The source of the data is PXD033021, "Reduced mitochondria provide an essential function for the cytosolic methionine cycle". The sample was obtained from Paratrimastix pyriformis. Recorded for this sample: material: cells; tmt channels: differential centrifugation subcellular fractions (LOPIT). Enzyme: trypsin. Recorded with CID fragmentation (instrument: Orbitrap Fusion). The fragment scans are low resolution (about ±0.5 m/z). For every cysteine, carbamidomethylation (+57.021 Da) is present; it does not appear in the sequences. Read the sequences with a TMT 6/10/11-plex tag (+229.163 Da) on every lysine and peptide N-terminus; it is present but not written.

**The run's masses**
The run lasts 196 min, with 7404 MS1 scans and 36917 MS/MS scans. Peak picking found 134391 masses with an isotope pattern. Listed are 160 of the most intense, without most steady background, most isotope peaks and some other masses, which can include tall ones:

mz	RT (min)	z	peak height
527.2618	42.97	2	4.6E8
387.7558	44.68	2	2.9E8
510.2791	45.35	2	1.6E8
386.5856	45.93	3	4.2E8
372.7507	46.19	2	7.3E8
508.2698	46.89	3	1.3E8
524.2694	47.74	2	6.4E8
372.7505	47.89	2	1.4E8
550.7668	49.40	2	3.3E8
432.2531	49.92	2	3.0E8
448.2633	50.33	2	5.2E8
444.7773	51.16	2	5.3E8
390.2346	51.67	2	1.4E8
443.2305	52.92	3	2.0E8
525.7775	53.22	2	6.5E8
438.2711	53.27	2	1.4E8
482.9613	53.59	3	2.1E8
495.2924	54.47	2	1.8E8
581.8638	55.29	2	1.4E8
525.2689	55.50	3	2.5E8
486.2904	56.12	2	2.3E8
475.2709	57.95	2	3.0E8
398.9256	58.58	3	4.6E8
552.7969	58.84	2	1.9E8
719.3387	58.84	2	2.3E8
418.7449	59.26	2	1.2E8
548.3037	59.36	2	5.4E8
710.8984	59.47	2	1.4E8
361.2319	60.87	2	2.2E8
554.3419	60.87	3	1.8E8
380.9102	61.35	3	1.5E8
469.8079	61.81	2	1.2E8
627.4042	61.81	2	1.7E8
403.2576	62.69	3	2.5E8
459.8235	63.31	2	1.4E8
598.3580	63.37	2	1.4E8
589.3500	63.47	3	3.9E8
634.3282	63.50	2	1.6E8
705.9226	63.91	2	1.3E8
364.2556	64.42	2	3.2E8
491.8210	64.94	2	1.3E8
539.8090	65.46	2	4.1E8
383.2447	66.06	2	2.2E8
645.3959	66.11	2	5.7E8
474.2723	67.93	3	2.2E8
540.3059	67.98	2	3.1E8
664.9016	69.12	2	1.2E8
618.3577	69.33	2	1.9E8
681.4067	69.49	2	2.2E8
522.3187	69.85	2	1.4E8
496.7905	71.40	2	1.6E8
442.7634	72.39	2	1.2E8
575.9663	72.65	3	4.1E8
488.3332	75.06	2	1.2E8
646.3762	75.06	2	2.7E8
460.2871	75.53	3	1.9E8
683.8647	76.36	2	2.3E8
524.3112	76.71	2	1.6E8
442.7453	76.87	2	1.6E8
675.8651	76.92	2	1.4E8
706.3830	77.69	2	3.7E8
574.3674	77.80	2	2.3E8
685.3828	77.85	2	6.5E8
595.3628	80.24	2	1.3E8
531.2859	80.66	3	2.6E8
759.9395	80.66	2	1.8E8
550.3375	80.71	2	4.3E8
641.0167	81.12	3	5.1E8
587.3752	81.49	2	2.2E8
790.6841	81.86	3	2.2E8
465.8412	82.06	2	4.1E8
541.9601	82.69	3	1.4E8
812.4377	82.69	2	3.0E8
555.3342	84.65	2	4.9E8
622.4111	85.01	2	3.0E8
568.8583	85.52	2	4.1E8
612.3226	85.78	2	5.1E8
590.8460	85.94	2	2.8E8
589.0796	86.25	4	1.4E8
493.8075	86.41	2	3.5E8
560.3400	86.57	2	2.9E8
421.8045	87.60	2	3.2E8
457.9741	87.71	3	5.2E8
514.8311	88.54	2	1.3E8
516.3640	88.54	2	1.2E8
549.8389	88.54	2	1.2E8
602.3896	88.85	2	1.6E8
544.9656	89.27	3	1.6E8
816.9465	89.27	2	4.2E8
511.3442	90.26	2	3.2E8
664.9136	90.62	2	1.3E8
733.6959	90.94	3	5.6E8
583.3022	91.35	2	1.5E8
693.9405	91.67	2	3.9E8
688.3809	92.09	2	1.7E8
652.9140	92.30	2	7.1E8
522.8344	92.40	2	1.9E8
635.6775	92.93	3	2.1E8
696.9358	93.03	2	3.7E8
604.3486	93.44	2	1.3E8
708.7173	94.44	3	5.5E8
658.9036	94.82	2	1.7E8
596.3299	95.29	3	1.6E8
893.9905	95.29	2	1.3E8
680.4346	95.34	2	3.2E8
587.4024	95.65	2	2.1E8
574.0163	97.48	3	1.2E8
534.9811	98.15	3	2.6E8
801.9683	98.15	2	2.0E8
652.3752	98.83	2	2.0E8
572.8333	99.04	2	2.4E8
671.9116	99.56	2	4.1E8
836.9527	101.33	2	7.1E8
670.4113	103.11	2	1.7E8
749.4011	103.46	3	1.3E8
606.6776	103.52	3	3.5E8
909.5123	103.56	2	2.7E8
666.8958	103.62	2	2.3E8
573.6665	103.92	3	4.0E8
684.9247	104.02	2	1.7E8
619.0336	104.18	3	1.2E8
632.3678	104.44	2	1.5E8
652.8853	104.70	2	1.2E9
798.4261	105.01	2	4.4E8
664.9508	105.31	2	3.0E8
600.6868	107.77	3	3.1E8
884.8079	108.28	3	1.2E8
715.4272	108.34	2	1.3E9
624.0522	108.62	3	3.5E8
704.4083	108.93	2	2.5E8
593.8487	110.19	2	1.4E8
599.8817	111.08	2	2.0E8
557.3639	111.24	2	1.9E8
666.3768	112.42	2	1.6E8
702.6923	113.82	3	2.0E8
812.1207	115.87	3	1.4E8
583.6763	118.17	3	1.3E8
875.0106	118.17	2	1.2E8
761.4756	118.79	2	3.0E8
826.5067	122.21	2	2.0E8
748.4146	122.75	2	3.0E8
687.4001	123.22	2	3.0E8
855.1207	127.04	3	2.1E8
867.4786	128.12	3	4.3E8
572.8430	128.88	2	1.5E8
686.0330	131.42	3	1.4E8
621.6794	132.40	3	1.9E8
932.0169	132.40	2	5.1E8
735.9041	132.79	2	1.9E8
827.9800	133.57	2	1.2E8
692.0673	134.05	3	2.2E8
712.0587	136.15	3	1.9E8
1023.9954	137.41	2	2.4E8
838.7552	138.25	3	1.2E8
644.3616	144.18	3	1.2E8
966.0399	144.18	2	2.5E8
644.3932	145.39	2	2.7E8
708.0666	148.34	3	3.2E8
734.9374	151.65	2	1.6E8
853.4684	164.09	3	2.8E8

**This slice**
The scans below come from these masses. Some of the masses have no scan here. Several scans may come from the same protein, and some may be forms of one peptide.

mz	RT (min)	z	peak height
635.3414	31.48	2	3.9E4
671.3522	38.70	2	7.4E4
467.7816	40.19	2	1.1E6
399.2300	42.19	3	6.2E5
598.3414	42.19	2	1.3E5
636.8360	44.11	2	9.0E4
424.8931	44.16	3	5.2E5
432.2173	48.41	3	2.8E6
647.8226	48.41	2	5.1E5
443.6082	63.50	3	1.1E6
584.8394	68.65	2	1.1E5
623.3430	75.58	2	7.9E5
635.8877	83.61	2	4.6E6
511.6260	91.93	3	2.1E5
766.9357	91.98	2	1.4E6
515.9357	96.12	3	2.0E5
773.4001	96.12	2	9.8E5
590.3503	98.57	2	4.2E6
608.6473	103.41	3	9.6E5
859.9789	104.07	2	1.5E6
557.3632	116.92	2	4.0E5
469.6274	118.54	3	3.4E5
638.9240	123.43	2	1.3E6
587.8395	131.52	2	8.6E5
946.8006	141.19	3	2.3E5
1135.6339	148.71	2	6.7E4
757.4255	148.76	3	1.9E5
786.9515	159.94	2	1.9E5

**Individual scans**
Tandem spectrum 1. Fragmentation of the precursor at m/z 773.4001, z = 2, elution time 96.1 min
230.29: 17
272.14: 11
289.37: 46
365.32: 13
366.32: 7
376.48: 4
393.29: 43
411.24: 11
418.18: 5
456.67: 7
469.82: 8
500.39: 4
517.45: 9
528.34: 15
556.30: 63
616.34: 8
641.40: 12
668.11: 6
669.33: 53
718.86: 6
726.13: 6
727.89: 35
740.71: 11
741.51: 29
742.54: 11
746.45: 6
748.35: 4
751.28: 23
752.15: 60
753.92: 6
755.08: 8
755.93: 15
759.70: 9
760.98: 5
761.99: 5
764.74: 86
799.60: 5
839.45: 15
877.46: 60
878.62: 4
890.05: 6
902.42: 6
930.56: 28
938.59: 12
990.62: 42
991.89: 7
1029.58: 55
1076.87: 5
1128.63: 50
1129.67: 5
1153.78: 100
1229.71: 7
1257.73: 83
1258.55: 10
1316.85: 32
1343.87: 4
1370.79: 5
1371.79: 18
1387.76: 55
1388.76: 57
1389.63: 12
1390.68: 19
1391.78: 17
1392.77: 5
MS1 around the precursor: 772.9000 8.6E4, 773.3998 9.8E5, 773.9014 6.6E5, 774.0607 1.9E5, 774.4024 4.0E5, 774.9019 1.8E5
Peaks accounted for: 1153.78 is y9 | 764.74 is prec-H2O++ | 1257.73 is b8 | 556.30 is b2 | 877.46 is y7 | 1029.58 is b6 | 669.33 is b3 | 1128.63 is b7 | 289.37 is y2 | 393.29 is b1 | 990.62 is y8 | 930.56 is b5 | 1371.79 is b9 | 528.34 is a2 | 365.32 is a1 | 641.40 is a3 | 272.14 is y2-NH3 | 1258.55 is b8 iso1 | 517.45 is y4 | 616.34 is y5 | 1229.71 is a8 | 1129.67 is b7 iso1 | 418.18 is y3 | 500.39 is y4-NH3 | 878.62 is y7 iso1
Proposed peptide: YYITCVVENR (confident, 99%)
Protein: Versican core protein (PAPYR_8895, A0ABQ8UFD5)

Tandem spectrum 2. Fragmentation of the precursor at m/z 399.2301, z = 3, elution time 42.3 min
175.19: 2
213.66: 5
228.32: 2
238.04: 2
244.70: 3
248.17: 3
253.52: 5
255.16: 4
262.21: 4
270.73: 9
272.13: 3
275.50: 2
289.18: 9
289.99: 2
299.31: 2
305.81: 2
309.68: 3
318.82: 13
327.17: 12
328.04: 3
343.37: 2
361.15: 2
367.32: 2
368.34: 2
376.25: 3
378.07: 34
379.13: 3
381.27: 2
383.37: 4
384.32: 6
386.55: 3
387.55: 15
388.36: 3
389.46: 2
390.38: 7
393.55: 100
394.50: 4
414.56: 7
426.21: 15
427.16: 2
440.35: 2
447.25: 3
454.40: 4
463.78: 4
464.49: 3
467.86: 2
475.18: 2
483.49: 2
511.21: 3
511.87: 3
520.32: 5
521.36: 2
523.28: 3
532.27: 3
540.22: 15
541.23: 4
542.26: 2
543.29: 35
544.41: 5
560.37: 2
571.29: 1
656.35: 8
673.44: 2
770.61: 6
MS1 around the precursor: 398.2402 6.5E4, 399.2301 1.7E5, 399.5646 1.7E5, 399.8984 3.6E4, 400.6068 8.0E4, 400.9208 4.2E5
Peaks accounted for: 393.55 is prec-H2O+++ | 543.29 is b3 | 540.22 is y4 | 426.21 is y3 | 318.82 is y5-NH3++ | 327.17 is y5++ | 289.18 is y2 | 270.73 is y4++ | 656.35 is b4 | 544.41 is b3 iso1 | 454.40 is b6++ | 541.23 is y4 iso1 | 175.19 is y1 | 427.16 is y3 iso1
Proposed peptide: IAEINHNR (confident, 99%)
Protein: Rho-GAP domain-containing protein (PAPYR_4921, A0ABQ8ULJ9)

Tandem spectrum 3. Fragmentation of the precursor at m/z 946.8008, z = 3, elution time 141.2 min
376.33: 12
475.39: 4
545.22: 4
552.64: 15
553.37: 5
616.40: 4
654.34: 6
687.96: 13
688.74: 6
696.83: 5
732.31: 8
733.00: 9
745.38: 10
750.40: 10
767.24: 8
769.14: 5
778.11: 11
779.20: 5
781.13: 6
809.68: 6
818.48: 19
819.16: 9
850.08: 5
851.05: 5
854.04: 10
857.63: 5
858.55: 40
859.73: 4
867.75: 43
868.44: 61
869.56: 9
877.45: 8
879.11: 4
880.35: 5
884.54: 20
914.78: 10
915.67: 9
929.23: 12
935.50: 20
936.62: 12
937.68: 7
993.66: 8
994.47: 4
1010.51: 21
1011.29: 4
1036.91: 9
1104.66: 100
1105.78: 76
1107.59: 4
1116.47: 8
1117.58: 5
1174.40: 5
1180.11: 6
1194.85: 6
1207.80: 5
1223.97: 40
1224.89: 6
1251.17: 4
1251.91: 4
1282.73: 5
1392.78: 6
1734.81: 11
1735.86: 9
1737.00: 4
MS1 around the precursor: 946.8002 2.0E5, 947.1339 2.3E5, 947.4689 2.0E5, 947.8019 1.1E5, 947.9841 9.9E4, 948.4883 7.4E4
Peaks accounted for: 1104.66 is y10 | 1105.78 is y10 iso1 | 867.75 is y16++ | 858.55 is b6 | 818.48 is b13++ | 1734.81 is b14 | 750.40 is y6 | 745.38 is b5 | 1735.86 is b14 iso1 | 1194.85 is b21++ | 1392.78 is b10 | 809.68 is b13-H2O++ | 781.13 is b12-H2O++ | 545.22 is b3 | 616.40 is b4 | 859.73 is b6 iso1 | 1251.17 is b22++
Proposed peptide: DSIAEISCTWADGVPAGEGEIIYR (probable, 90%)
Protein: Rho-GAP domain-containing protein (PAPYR_4921, A0ABQ8ULJ9)

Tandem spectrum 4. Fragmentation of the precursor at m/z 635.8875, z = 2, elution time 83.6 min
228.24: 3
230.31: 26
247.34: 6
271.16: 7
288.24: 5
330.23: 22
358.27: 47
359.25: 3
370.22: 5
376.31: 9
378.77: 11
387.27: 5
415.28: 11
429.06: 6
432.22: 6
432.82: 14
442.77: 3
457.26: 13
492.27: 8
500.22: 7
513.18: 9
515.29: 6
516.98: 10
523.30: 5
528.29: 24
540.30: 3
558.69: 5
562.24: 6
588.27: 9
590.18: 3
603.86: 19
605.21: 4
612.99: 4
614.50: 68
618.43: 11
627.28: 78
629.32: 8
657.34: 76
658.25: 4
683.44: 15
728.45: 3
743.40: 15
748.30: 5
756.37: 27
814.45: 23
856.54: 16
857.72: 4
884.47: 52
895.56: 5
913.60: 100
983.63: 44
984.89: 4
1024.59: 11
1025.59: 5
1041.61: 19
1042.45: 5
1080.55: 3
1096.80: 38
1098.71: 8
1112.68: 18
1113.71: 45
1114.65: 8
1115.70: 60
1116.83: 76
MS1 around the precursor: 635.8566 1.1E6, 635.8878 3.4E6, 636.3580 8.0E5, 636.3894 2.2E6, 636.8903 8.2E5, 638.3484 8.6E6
Peaks accounted for: 913.60 is y8 | 627.28 is prec-H2O++ | 657.34 is b4 | 614.50 is y5 | 884.47 is b6 | 358.27 is b1 | 983.63 is b7 | 1096.80 is b8 | 756.37 is b5 | 528.29 is b3 | 330.23 is a1 | 856.54 is y7 | 743.40 is y6 | 457.26 is y8++ | 415.28 is b2 | 271.16 is y2-NH3 | 500.22 is a3 | 515.29 is y4 | 288.24 is y2 | 895.56 is y8-H2O | 370.22 is y3-NH3 | 658.25 is b4 iso1 | 857.72 is y7 iso1 | 359.25 is b1 iso1 | 728.45 is a5
Proposed peptide: QGLEVQVIR (confident, 99%)
Protein: U3 small nucleolar RNA-associated protein 7 (PAPYR_2319, A0ABQ8USG7)

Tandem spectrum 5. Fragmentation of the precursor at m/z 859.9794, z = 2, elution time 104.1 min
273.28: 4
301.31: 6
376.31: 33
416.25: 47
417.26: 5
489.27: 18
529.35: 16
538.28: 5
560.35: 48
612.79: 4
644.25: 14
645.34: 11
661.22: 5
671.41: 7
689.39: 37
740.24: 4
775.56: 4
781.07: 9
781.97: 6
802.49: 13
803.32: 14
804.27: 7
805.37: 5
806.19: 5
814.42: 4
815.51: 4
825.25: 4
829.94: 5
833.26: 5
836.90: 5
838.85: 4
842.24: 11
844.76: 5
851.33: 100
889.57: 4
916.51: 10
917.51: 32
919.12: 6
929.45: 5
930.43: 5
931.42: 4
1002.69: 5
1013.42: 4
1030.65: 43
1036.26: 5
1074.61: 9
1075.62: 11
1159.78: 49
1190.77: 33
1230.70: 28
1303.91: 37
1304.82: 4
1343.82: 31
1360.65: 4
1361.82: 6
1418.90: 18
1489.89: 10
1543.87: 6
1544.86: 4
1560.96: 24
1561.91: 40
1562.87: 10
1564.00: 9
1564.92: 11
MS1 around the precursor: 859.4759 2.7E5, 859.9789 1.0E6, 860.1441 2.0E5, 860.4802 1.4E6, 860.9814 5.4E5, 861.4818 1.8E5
Peaks accounted for: 851.33 is prec-H2O++ | 1159.78 is b8 | 560.35 is y3 | 416.25 is b2 | 1030.65 is y7 | 689.39 is y4 or b4 | 1303.91 is y9 | 376.31 is y1 | 1190.77 is y8 | 917.51 is b6 | 1343.82 is b10 | 1230.70 is b9 | 489.27 is y2 | 1418.90 is y10 | 529.35 is b3 | 803.32 is b5 | 802.49 is y5 | 916.51 is y6 | 804.27 is b5 iso1 | 301.31 is b1 | 417.26 is b2 iso1 | 889.57 is a6 | 273.28 is a1 | 1304.82 is y9 iso1
Proposed peptide: ADLCNNIEALK (confident, 99%)
Protein: Uncharacterized protein (PAPYR_5515, A0ABQ8UM20)

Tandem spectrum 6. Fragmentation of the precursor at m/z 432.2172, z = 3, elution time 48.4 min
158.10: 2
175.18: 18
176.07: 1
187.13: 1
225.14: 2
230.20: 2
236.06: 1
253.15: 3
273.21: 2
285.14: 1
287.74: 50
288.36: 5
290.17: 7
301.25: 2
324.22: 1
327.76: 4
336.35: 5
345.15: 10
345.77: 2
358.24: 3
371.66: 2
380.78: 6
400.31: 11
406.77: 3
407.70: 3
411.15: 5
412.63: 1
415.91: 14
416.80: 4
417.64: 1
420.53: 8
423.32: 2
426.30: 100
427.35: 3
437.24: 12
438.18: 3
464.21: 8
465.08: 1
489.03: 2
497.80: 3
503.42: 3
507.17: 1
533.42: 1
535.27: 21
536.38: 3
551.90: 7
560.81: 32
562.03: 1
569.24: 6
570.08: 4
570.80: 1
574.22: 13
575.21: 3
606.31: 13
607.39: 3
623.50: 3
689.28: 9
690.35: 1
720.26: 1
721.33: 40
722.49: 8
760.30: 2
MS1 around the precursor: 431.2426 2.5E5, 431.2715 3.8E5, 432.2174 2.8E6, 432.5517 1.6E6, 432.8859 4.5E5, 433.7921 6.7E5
Peaks accounted for: 426.30 is prec-H2O+++ | 287.74 is y4++ | 721.33 is b5 | 560.81 is b8++ | 535.27 is b3 | 175.18 is y1 | 415.91 is y7++ | 574.22 is y4 | 606.31 is b4 | 437.24 is y3 | 345.15 is y5++ | 689.28 is y5 | 464.21 is b2 | 722.49 is b5 iso1 | 290.17 is y2 | 380.78 is y6++ | 503.42 is b7++ | 575.21 is y4 iso1 | 438.18 is y3 iso1 | 536.38 is b3 iso1 | 497.80 is y8++ | 607.39 is b4 iso1 | 760.30 is y6 | 465.08 is b2 iso1 | 690.35 is y5 iso1
Proposed peptide: AYAADHFDR (confident, 99%)
Protein: Peptidase M28 domain-containing protein (PAPYR_2383, A0ABQ8US22)

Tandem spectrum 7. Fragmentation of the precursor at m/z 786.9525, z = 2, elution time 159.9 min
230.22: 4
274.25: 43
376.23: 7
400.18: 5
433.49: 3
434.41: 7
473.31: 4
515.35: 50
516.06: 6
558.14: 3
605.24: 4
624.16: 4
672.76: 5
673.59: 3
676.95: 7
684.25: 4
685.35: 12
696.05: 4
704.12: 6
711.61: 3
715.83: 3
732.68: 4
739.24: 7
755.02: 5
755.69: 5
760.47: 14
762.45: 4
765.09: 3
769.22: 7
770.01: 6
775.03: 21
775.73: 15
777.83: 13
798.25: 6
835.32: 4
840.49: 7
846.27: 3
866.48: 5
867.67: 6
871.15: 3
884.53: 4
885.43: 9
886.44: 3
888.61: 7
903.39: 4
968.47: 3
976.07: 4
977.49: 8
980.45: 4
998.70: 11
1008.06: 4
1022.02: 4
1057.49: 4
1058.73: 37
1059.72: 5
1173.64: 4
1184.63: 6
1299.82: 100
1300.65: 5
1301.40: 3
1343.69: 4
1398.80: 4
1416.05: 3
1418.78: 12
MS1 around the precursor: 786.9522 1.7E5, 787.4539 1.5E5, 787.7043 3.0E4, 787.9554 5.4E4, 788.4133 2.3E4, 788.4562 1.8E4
Peaks accounted for: 1299.82 is b10 | 515.35 is b3 | 274.25 is y2 | 1058.73 is y9 | 775.73 is y6 | 777.83 is prec-H2O++ | 685.35 is b5 | 998.70 is b8 | 885.43 is b7 | 888.61 is y7 | 867.67 is b7-H2O | 1184.63 is b9 | 400.18 is b2 | 1059.72 is y9 iso1 | 1300.65 is b10 iso1 | 1398.80 is b11 | 1173.64 is y10 | 886.44 is b7 iso1
Proposed peptide: GLDGLLSIWDVR (confident, 99%)
Protein: U3 small nucleolar RNA-associated protein 7 (PAPYR_2319, A0ABQ8USG7)

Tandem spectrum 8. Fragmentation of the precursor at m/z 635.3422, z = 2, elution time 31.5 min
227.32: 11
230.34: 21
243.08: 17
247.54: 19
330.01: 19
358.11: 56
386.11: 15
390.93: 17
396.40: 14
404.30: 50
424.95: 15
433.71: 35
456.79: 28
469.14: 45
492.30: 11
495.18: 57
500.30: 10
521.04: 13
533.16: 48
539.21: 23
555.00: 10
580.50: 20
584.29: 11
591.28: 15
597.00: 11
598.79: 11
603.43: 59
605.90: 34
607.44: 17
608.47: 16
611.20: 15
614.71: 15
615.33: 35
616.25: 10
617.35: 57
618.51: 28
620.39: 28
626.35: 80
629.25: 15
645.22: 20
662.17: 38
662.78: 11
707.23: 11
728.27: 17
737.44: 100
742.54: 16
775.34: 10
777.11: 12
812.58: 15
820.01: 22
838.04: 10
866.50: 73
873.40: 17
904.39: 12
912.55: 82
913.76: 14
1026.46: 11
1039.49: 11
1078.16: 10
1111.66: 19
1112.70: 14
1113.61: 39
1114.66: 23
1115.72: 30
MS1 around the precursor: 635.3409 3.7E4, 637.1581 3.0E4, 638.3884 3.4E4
Peaks accounted for: 737.44 is b4 | 912.55 is y8 | 626.35 is prec-H2O++ | 866.50 is b5 | 495.18 is b2 | 358.11 is b1 | 404.30 is y4 | 533.16 is y5 | 662.17 is y6 | 433.71 is b5++ | 456.79 is y8++ | 645.22 is y6-NH3 | 580.50 is a3 | 591.28 is b3-NH3 | 775.34 is y7
Proposed peptide: QHIEEAASR (confident, 99%)
Protein: Uncharacterized protein (PAPYR_3972, A0ABQ8UL27)

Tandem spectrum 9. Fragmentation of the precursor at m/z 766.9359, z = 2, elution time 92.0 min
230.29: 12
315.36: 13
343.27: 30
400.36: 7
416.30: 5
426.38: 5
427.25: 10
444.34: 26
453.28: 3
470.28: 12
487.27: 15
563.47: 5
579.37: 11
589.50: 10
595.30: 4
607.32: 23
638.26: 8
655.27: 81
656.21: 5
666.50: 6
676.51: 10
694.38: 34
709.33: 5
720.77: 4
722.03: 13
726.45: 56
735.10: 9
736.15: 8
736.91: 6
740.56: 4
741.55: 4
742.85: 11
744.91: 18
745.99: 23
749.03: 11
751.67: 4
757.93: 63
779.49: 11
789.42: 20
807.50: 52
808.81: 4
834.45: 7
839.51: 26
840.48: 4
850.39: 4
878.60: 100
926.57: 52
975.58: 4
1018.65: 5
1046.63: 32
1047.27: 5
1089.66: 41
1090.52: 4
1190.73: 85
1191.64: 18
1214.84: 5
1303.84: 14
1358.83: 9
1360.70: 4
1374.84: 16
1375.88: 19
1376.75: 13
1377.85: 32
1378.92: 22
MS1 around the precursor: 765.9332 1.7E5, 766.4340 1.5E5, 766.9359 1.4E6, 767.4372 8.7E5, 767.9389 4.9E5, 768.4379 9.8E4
Peaks accounted for: 878.60 is b6 | 1190.73 is y12 | 655.27 is y7 | 757.93 is prec-H2O++ | 726.45 is y8 | 807.50 is b5 | 926.57 is y10 | 1089.66 is y11 | 694.38 is b4 | 1046.63 is b8 | 343.27 is b1 | 839.51 is y9 | 444.34 is b2 | 607.32 is b3 | 789.42 is b5-H2O | 1191.64 is y12 iso1 | 487.27 is y5 | 315.36 is a1 | 470.28 is y5-NH3 | 579.37 is a3 | 779.49 is a5 | 676.51 is b4-H2O | 589.50 is b3-H2O | 1358.83 is b12 | 638.26 is y7-NH3 | 666.50 is a4 | 656.21 is y7 iso1 | 1214.84 is b10 | 1018.65 is a8 | 709.33 is y8-NH3 | 416.30 is a2 | 426.38 is b2-H2O | 1090.52 is y11 iso1 | 975.58 is b7 | 840.48 is y9 iso1
Proposed peptide: LTYSLAPAPAGSR (confident, 99%)
Protein: Rho-GAP domain-containing protein (PAPYR_4921, A0ABQ8ULJ9)

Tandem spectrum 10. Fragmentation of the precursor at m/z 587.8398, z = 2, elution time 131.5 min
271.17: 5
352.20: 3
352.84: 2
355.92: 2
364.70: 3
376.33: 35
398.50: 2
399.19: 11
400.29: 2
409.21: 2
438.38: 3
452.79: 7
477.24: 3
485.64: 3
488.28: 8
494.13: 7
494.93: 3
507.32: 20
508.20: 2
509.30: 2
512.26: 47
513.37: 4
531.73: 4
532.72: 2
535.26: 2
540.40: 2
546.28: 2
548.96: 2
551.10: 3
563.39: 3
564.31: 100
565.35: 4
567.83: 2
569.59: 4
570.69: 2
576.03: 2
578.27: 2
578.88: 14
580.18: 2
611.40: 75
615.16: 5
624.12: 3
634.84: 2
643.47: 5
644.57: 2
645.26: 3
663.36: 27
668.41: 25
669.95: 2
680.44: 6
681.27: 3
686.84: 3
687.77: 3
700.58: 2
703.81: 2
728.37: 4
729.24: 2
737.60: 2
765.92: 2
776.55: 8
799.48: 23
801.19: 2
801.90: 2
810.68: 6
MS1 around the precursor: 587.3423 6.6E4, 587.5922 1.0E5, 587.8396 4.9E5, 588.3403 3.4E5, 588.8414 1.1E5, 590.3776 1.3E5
Peaks accounted for: none
Proposed peptide: no confident match

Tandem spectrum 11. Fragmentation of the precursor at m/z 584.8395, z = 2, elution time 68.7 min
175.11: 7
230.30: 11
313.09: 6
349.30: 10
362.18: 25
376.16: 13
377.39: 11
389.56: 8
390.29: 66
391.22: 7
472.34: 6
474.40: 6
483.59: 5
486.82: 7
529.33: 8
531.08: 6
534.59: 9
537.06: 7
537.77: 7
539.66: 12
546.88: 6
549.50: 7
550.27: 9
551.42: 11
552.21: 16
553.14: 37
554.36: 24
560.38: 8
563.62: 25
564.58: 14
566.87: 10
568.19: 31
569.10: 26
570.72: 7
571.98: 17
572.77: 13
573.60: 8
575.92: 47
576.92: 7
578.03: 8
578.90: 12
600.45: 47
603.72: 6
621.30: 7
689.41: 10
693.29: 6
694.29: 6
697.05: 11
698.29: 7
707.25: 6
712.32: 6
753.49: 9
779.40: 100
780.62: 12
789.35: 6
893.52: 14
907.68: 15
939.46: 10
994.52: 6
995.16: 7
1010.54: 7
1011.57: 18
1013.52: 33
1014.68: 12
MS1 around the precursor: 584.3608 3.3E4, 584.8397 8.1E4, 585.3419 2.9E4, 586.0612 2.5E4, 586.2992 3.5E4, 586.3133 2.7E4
Peaks accounted for: 779.40 is y7 | 390.29 is b1 | 575.92 is prec-H2O++ | 600.45 is b3 | 362.18 is a1 | 893.52 is b6 | 551.42 is y5-H2O | 391.22 is b1 iso1 | 175.11 is y1 | 994.52 is b7 | 472.34 is y4
Proposed peptide: CPLPPVTR (likely, 80%)
Protein: Rho-GAP domain-containing protein (PAPYR_4921, A0ABQ8ULJ9), if the peptide is right

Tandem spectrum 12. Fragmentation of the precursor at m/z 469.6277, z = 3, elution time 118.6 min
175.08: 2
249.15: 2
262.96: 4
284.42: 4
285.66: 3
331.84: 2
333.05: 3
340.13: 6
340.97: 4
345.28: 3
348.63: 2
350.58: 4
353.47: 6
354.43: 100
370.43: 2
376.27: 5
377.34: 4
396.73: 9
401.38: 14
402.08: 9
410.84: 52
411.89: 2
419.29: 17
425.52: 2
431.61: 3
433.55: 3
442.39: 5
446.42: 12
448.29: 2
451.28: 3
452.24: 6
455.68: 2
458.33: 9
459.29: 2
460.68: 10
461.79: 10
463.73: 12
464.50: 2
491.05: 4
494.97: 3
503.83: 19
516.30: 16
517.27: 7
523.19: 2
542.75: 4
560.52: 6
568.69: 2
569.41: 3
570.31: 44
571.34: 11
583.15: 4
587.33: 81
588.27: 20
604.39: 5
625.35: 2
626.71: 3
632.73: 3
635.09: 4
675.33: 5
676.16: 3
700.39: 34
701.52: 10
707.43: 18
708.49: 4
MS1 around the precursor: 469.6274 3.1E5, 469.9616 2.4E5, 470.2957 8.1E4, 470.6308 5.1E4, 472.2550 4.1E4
Peaks accounted for: 354.43 is b4++ | 587.33 is y5 | 410.84 is b5++ | 570.31 is b3 | 700.39 is y6 | 588.27 is y5 iso1 | 503.83 is b7++ | 707.43 is b4 | 419.29 is y7++ | 516.30 is y4 | 401.38 is y3 | 446.42 is b6++ | 463.73 is prec-H2O+++ | 571.34 is b3 iso1 | 701.52 is y6 iso1 | 517.27 is y4 iso1 | 442.39 is b2 | 708.49 is b4 iso1 | 175.08 is y1
Proposed peptide: LVQHLADLLR (confident, 99%)
Protein: tRNA pseudouridylate synthase (PAPYR_3748, A0ABQ8ULG0)

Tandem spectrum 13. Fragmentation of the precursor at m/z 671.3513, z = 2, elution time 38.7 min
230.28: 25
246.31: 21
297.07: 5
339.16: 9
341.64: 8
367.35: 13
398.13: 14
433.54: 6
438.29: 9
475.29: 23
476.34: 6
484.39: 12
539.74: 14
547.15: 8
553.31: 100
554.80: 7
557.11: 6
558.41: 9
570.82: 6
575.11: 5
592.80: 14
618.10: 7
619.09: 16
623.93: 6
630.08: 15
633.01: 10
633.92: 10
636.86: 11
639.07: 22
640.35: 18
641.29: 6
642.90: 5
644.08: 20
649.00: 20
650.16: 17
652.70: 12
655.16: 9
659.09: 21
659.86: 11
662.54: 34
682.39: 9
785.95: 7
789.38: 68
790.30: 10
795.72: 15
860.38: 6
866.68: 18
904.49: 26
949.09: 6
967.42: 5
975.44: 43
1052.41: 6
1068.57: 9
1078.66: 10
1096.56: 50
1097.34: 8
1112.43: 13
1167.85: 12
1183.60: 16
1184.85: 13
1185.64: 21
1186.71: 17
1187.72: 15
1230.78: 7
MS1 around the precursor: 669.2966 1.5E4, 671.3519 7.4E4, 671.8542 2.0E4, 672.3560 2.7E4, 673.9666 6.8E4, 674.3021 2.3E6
Peaks accounted for: 553.31 is b3 | 789.38 is y7 | 1096.56 is b8 | 975.44 is y9 | 662.54 is prec-H2O++ | 904.49 is y8 | 246.31 is y2 | 866.68 is b6 | 367.35 is b1 | 484.39 is b7++ | 1078.66 is b8-H2O | 790.30 is y7 iso1 | 438.29 is b2 | 339.16 is a1 | 682.39 is b4 | 547.15 is y5 | 967.42 is b7
Proposed peptide: HADEIATEAR (confident, 99%)
Protein: Uncharacterized protein (PAPYR_3972, A0ABQ8UL27)

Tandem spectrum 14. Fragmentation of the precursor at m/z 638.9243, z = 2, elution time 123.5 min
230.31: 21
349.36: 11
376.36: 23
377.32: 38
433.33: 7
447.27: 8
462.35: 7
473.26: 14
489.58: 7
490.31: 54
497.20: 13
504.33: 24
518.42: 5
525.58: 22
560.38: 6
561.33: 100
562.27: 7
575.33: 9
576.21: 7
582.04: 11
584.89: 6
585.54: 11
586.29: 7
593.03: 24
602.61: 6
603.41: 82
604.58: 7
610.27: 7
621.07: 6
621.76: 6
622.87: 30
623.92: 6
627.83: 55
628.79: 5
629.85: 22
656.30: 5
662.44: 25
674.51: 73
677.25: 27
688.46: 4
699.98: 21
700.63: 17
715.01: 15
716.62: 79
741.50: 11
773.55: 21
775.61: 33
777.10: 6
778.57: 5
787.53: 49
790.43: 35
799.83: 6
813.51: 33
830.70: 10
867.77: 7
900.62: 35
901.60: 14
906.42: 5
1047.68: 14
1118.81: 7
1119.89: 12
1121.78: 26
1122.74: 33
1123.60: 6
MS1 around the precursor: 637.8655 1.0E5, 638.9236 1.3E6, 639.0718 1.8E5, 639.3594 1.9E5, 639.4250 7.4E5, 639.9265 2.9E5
Peaks accounted for: 561.33 is y4 | 603.41 is b3 | 716.62 is b4 | 674.51 is y5 | 490.31 is b2 | 787.53 is y6 | 377.32 is b1 | 900.62 is y7 | 504.33 is y3 | 376.36 is y1 | 629.85 is prec-H2O++ | 773.55 is b5 | 901.60 is b7 | 473.26 is b2-NH3 | 349.36 is a1 | 585.54 is b3-H2O | 575.33 is a3 | 447.27 is y2 | 562.27 is y4 iso1 | 604.58 is b3 iso1 | 462.35 is a2 | 688.46 is a4
Proposed peptide: FLLLGGAK (confident, 99%)
Protein: U3 small nucleolar RNA-associated protein 7 (PAPYR_2319, A0ABQ8USG7)

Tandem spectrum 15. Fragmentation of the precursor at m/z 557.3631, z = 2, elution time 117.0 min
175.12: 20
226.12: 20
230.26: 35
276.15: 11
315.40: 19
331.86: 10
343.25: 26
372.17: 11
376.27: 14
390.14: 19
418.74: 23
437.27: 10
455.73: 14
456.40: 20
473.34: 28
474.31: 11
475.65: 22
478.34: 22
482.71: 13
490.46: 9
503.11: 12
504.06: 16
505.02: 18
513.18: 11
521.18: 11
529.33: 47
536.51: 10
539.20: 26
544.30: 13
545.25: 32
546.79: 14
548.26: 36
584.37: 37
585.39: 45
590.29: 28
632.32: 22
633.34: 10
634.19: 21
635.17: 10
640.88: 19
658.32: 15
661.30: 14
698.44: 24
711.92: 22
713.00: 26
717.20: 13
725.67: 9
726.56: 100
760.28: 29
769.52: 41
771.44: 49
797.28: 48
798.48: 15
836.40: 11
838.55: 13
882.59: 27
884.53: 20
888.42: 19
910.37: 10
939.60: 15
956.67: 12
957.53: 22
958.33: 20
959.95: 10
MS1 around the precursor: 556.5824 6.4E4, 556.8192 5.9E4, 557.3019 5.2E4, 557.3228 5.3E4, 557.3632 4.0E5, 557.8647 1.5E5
Peaks accounted for: 771.44 is y7 | 529.33 is y5 | 585.39 is b3 | 769.52 is b5 | 548.26 is prec-H2O++ | 882.59 is b6 | 343.25 is b1 | 698.44 is b4 | 456.40 is b2 | 175.12 is y1 | 939.60 is b7 | 658.32 is y6
Proposed peptide: ILEIAIGR (confident, 99%)
Protein: Rho-GAP domain-containing protein (PAPYR_4921, A0ABQ8ULJ9)

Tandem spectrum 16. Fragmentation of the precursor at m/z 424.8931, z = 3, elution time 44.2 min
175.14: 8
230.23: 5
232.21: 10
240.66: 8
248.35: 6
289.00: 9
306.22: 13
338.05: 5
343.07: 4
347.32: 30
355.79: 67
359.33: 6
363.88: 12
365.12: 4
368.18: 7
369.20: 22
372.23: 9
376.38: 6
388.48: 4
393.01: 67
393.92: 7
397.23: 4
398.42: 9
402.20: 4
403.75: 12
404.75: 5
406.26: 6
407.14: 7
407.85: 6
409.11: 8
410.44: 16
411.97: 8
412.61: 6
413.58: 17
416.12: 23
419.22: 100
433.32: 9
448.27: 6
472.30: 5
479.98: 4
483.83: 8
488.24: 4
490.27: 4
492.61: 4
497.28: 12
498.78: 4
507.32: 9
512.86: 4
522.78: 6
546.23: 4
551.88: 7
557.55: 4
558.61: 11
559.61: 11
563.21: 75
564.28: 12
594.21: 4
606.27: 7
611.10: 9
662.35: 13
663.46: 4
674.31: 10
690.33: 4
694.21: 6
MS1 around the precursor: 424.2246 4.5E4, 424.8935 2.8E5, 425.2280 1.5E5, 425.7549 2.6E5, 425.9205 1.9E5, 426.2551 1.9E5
Peaks accounted for: 419.22 is prec-H2O+++ | 563.21 is b3 | 355.79 is y6++ | 369.20 is y3 | 413.58 is y7++ | 306.22 is y5++ | 662.35 is b4 | 497.28 is y4 | 564.28 is b3 iso1 | 232.21 is y2 | 611.10 is y5 | 175.14 is y1 | 448.27 is b2 | 663.46 is b4 iso1
Proposed peptide: AFDVNQHGR (probable, 95%)
Protein: tRNA pseudouridylate synthase (PAPYR_3748, A0ABQ8ULG0)

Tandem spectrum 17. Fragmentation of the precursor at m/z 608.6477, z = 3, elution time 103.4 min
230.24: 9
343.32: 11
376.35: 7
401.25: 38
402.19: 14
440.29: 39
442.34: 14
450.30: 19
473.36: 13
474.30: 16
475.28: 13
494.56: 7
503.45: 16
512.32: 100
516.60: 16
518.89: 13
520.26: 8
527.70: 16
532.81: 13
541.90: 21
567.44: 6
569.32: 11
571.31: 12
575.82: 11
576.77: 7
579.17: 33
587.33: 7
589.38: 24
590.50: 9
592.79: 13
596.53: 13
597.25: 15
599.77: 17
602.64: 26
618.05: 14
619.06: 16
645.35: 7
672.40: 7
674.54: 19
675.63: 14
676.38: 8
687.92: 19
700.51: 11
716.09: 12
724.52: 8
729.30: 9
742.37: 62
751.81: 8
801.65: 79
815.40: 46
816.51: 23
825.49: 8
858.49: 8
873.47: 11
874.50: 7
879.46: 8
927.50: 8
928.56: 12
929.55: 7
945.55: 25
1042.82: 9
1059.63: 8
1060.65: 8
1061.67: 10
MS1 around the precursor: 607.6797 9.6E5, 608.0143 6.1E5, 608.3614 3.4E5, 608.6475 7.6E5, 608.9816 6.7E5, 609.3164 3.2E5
Peaks accounted for: 512.32 is y9++ | 801.65 is b5 | 742.37 is y6 | 440.29 is y7++ | 401.25 is b5++ | 579.17 is y5 | 602.64 is prec-H2O+++ | 945.55 is b7 | 589.38 is b3 | 541.90 is b8++ | 450.30 is y4 | 687.92 is b10++ | 503.45 is y9-H2O++ | 442.34 is b2 | 532.81 is b8-H2O++ | 473.36 is b7++ | 571.31 is b3-H2O | 343.32 is b1 | 590.50 is b3 iso1 | 927.50 is b7-H2O | 879.46 is y7 | 858.49 is b6 | 825.49 is b13++ | 751.81 is b12++ | 494.56 is y13+++
Proposed peptide: LVFPDGSHYEGAFR (confident, 99%)
Protein: Rho-GAP domain-containing protein (PAPYR_4921, A0ABQ8ULJ9)

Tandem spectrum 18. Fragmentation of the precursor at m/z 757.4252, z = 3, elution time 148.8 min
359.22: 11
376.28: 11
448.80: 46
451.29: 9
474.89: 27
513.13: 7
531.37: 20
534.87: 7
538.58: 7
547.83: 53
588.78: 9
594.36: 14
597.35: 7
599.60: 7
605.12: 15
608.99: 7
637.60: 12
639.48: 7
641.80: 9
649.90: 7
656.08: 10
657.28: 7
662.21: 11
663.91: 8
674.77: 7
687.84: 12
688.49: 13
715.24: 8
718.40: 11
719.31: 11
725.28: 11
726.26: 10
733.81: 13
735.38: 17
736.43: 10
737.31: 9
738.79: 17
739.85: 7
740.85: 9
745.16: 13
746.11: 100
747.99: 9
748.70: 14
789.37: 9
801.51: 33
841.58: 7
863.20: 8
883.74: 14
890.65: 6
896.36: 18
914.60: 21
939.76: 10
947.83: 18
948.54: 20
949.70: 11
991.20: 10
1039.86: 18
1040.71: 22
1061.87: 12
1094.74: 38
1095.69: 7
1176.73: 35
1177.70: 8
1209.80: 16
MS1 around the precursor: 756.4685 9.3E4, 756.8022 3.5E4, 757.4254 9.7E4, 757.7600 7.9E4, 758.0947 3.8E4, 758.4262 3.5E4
Peaks accounted for: 547.83 is y10++ | 448.80 is y8++ | 1094.74 is y10 | 1176.73 is b9 | 801.51 is b6 | 948.54 is b7 or b16++ | 1039.86 is b18-H2O++ | 735.38 is y13++ | 1209.80 is y11 | 688.49 is b5 | 1061.87 is b8 | 637.60 is b10++ | 687.84 is b11++ | 662.21 is y12++ | 939.76 is b16-H2O++ | 588.78 is b9++ | 1177.70 is b9 iso1 | 1095.69 is y10 iso1 | 841.58 is b14++
Proposed peptide: SVTNGIFIDPTPPLVDLSR (probable, 90%)
Protein: Versican core protein (PAPYR_8895, A0ABQ8UFD5)

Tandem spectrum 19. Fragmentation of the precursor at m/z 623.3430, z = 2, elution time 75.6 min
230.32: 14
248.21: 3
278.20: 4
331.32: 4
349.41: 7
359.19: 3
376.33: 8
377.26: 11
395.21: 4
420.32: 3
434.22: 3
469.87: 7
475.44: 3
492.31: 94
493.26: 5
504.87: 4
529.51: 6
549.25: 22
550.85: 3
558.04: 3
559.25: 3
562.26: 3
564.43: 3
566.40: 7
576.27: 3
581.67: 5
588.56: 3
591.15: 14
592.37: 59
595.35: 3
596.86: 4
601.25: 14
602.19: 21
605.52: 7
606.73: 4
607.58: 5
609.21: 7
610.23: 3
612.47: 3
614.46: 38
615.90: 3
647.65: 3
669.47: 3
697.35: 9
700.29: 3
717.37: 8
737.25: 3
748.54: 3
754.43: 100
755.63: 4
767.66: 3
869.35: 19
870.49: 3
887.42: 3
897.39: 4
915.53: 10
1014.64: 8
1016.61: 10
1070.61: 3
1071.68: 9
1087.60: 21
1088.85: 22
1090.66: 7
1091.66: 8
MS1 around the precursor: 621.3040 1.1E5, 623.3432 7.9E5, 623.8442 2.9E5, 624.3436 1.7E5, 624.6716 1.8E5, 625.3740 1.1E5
Peaks accounted for: 754.43 is y8 | 492.31 is b2 | 592.37 is a4 | 614.46 is prec-H2O++ | 549.25 is b3 | 602.19 is b4-H2O | 869.35 is y9 | 377.26 is b1 | 915.53 is b7 | 697.35 is y7 | 1071.68 is b9 | 717.37 is b5 | 1014.64 is b8 | 493.26 is b2 iso1 | 897.39 is b7-H2O | 331.32 is y3 | 870.49 is y9 iso1
Proposed peptide: FDGAPPTVGR (confident, 99%)
Protein: Versican core protein (PAPYR_8895, A0ABQ8UFD5)

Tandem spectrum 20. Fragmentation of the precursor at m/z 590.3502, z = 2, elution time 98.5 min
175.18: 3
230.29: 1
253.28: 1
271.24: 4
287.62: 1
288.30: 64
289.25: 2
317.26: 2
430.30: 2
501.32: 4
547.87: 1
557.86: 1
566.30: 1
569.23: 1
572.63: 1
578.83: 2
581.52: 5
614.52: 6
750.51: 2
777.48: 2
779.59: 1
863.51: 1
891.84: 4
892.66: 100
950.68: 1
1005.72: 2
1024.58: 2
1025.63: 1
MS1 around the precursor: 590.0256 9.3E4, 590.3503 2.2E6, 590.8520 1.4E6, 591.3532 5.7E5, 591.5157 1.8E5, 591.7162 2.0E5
Peaks accounted for: 892.66 is b6 | 288.30 is y2 | 614.52 is b4 | 581.52 is prec-H2O++ | 271.24 is y2-NH3 | 501.32 is b3 | 175.18 is y1 | 777.48 is b5 | 1005.72 is b7 | 430.30 is b2 | 317.26 is b1
Proposed peptide: SIAIYDLR (confident, 99%)
Protein: DDB1- and CUL4-associated factor 13 (PAPYR_241, A0ABQ8V1Q6)

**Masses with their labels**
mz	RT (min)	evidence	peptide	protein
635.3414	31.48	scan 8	QHIEEAASR	Uncharacterized protein (A0ABQ8UL27)
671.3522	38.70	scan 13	HADEIATEAR	Uncharacterized protein (A0ABQ8UL27)
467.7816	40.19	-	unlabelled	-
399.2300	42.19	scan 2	IAEINHNR	Rho-GAP domain-containing protein (A0ABQ8ULJ9)
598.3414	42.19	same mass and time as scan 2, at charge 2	IAEINHNR	Rho-GAP domain-containing protein (A0ABQ8ULJ9)
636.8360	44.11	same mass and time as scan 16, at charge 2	AFDVNQHGR	tRNA pseudouridylate synthase (A0ABQ8ULG0)
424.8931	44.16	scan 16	AFDVNQHGR	tRNA pseudouridylate synthase (A0ABQ8ULG0)
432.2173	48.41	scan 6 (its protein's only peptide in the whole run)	AYAADHFDR	Peptidase M28 domain-containing protein (A0ABQ8US22) (rests on one peptide)
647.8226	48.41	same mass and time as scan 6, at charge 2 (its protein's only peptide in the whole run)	AYAADHFDR	Peptidase M28 domain-containing protein (A0ABQ8US22) (rests on one peptide)
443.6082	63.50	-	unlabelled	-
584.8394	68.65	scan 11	CPLPPVTR (uncertain)	Rho-GAP domain-containing protein (A0ABQ8ULJ9), if the peptide is right
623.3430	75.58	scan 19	FDGAPPTVGR	Versican core protein (A0ABQ8UFD5)
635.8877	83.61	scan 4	QGLEVQVIR	U3 small nucleolar RNA-associated protein 7 (A0ABQ8USG7)
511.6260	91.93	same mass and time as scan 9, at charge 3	LTYSLAPAPAGSR	Rho-GAP domain-containing protein (A0ABQ8ULJ9)
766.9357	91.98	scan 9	LTYSLAPAPAGSR	Rho-GAP domain-containing protein (A0ABQ8ULJ9)
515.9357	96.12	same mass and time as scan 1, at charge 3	YYITCVVENR	Versican core protein (A0ABQ8UFD5)
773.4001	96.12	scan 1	YYITCVVENR	Versican core protein (A0ABQ8UFD5)
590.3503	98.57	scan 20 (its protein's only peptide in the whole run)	SIAIYDLR	DDB1- and CUL4-associated factor 13 (A0ABQ8V1Q6) (rests on one peptide)
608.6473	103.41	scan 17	LVFPDGSHYEGAFR	Rho-GAP domain-containing protein (A0ABQ8ULJ9)
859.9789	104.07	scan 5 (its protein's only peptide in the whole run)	ADLCNNIEALK	Uncharacterized protein (A0ABQ8UM20) (rests on one peptide)
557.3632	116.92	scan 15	ILEIAIGR	Rho-GAP domain-containing protein (A0ABQ8ULJ9)
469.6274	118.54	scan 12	LVQHLADLLR	tRNA pseudouridylate synthase (A0ABQ8ULG0)
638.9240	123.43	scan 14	FLLLGGAK	U3 small nucleolar RNA-associated protein 7 (A0ABQ8USG7)
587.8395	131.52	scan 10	unlabelled	-
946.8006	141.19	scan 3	DSIAEISCTWADGVPAGEGEIIYR	Rho-GAP domain-containing protein (A0ABQ8ULJ9)
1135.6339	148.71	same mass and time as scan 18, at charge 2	SVTNGIFIDPTPPLVDLSR	Versican core protein (A0ABQ8UFD5)
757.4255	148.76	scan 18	SVTNGIFIDPTPPLVDLSR	Versican core protein (A0ABQ8UFD5)
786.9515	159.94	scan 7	GLDGLLSIWDVR	U3 small nucleolar RNA-associated protein 7 (A0ABQ8USG7)

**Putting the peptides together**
- Scans 1, 18 and 19: 3 peptides of Versican core protein (PAPYR_8895, A0ABQ8UFD5). These scans cover residues 421-439, 509-518 and 1119-1128 of its 2615 residues.
- Scans 2, 3, 9, 15 and 17: 5 peptides of Rho-GAP domain-containing protein (PAPYR_4921, A0ABQ8ULJ9). These scans cover residues 50-57, 138-145, 1432-1445, 1548-1560 and 1887-1910 of its 2177 residues. Scan 11 may belong here too.
- Scans 4, 7 and 14: 3 peptides of U3 small nucleolar RNA-associated protein 7 (PAPYR_2319, A0ABQ8USG7). These scans cover residues 126-133, 182-190 and 295-306 of its 662 residues.
- Scans 8 and 13: 2 peptides of Uncharacterized protein (PAPYR_3972, A0ABQ8UL27). These scans cover residues 309-327 of its 815 residues.
- Scans 12 and 16: 2 peptides of tRNA pseudouridylate synthase (PAPYR_3748, A0ABQ8ULG0). These scans cover residues 90-98 and 489-498 of its 614 residues.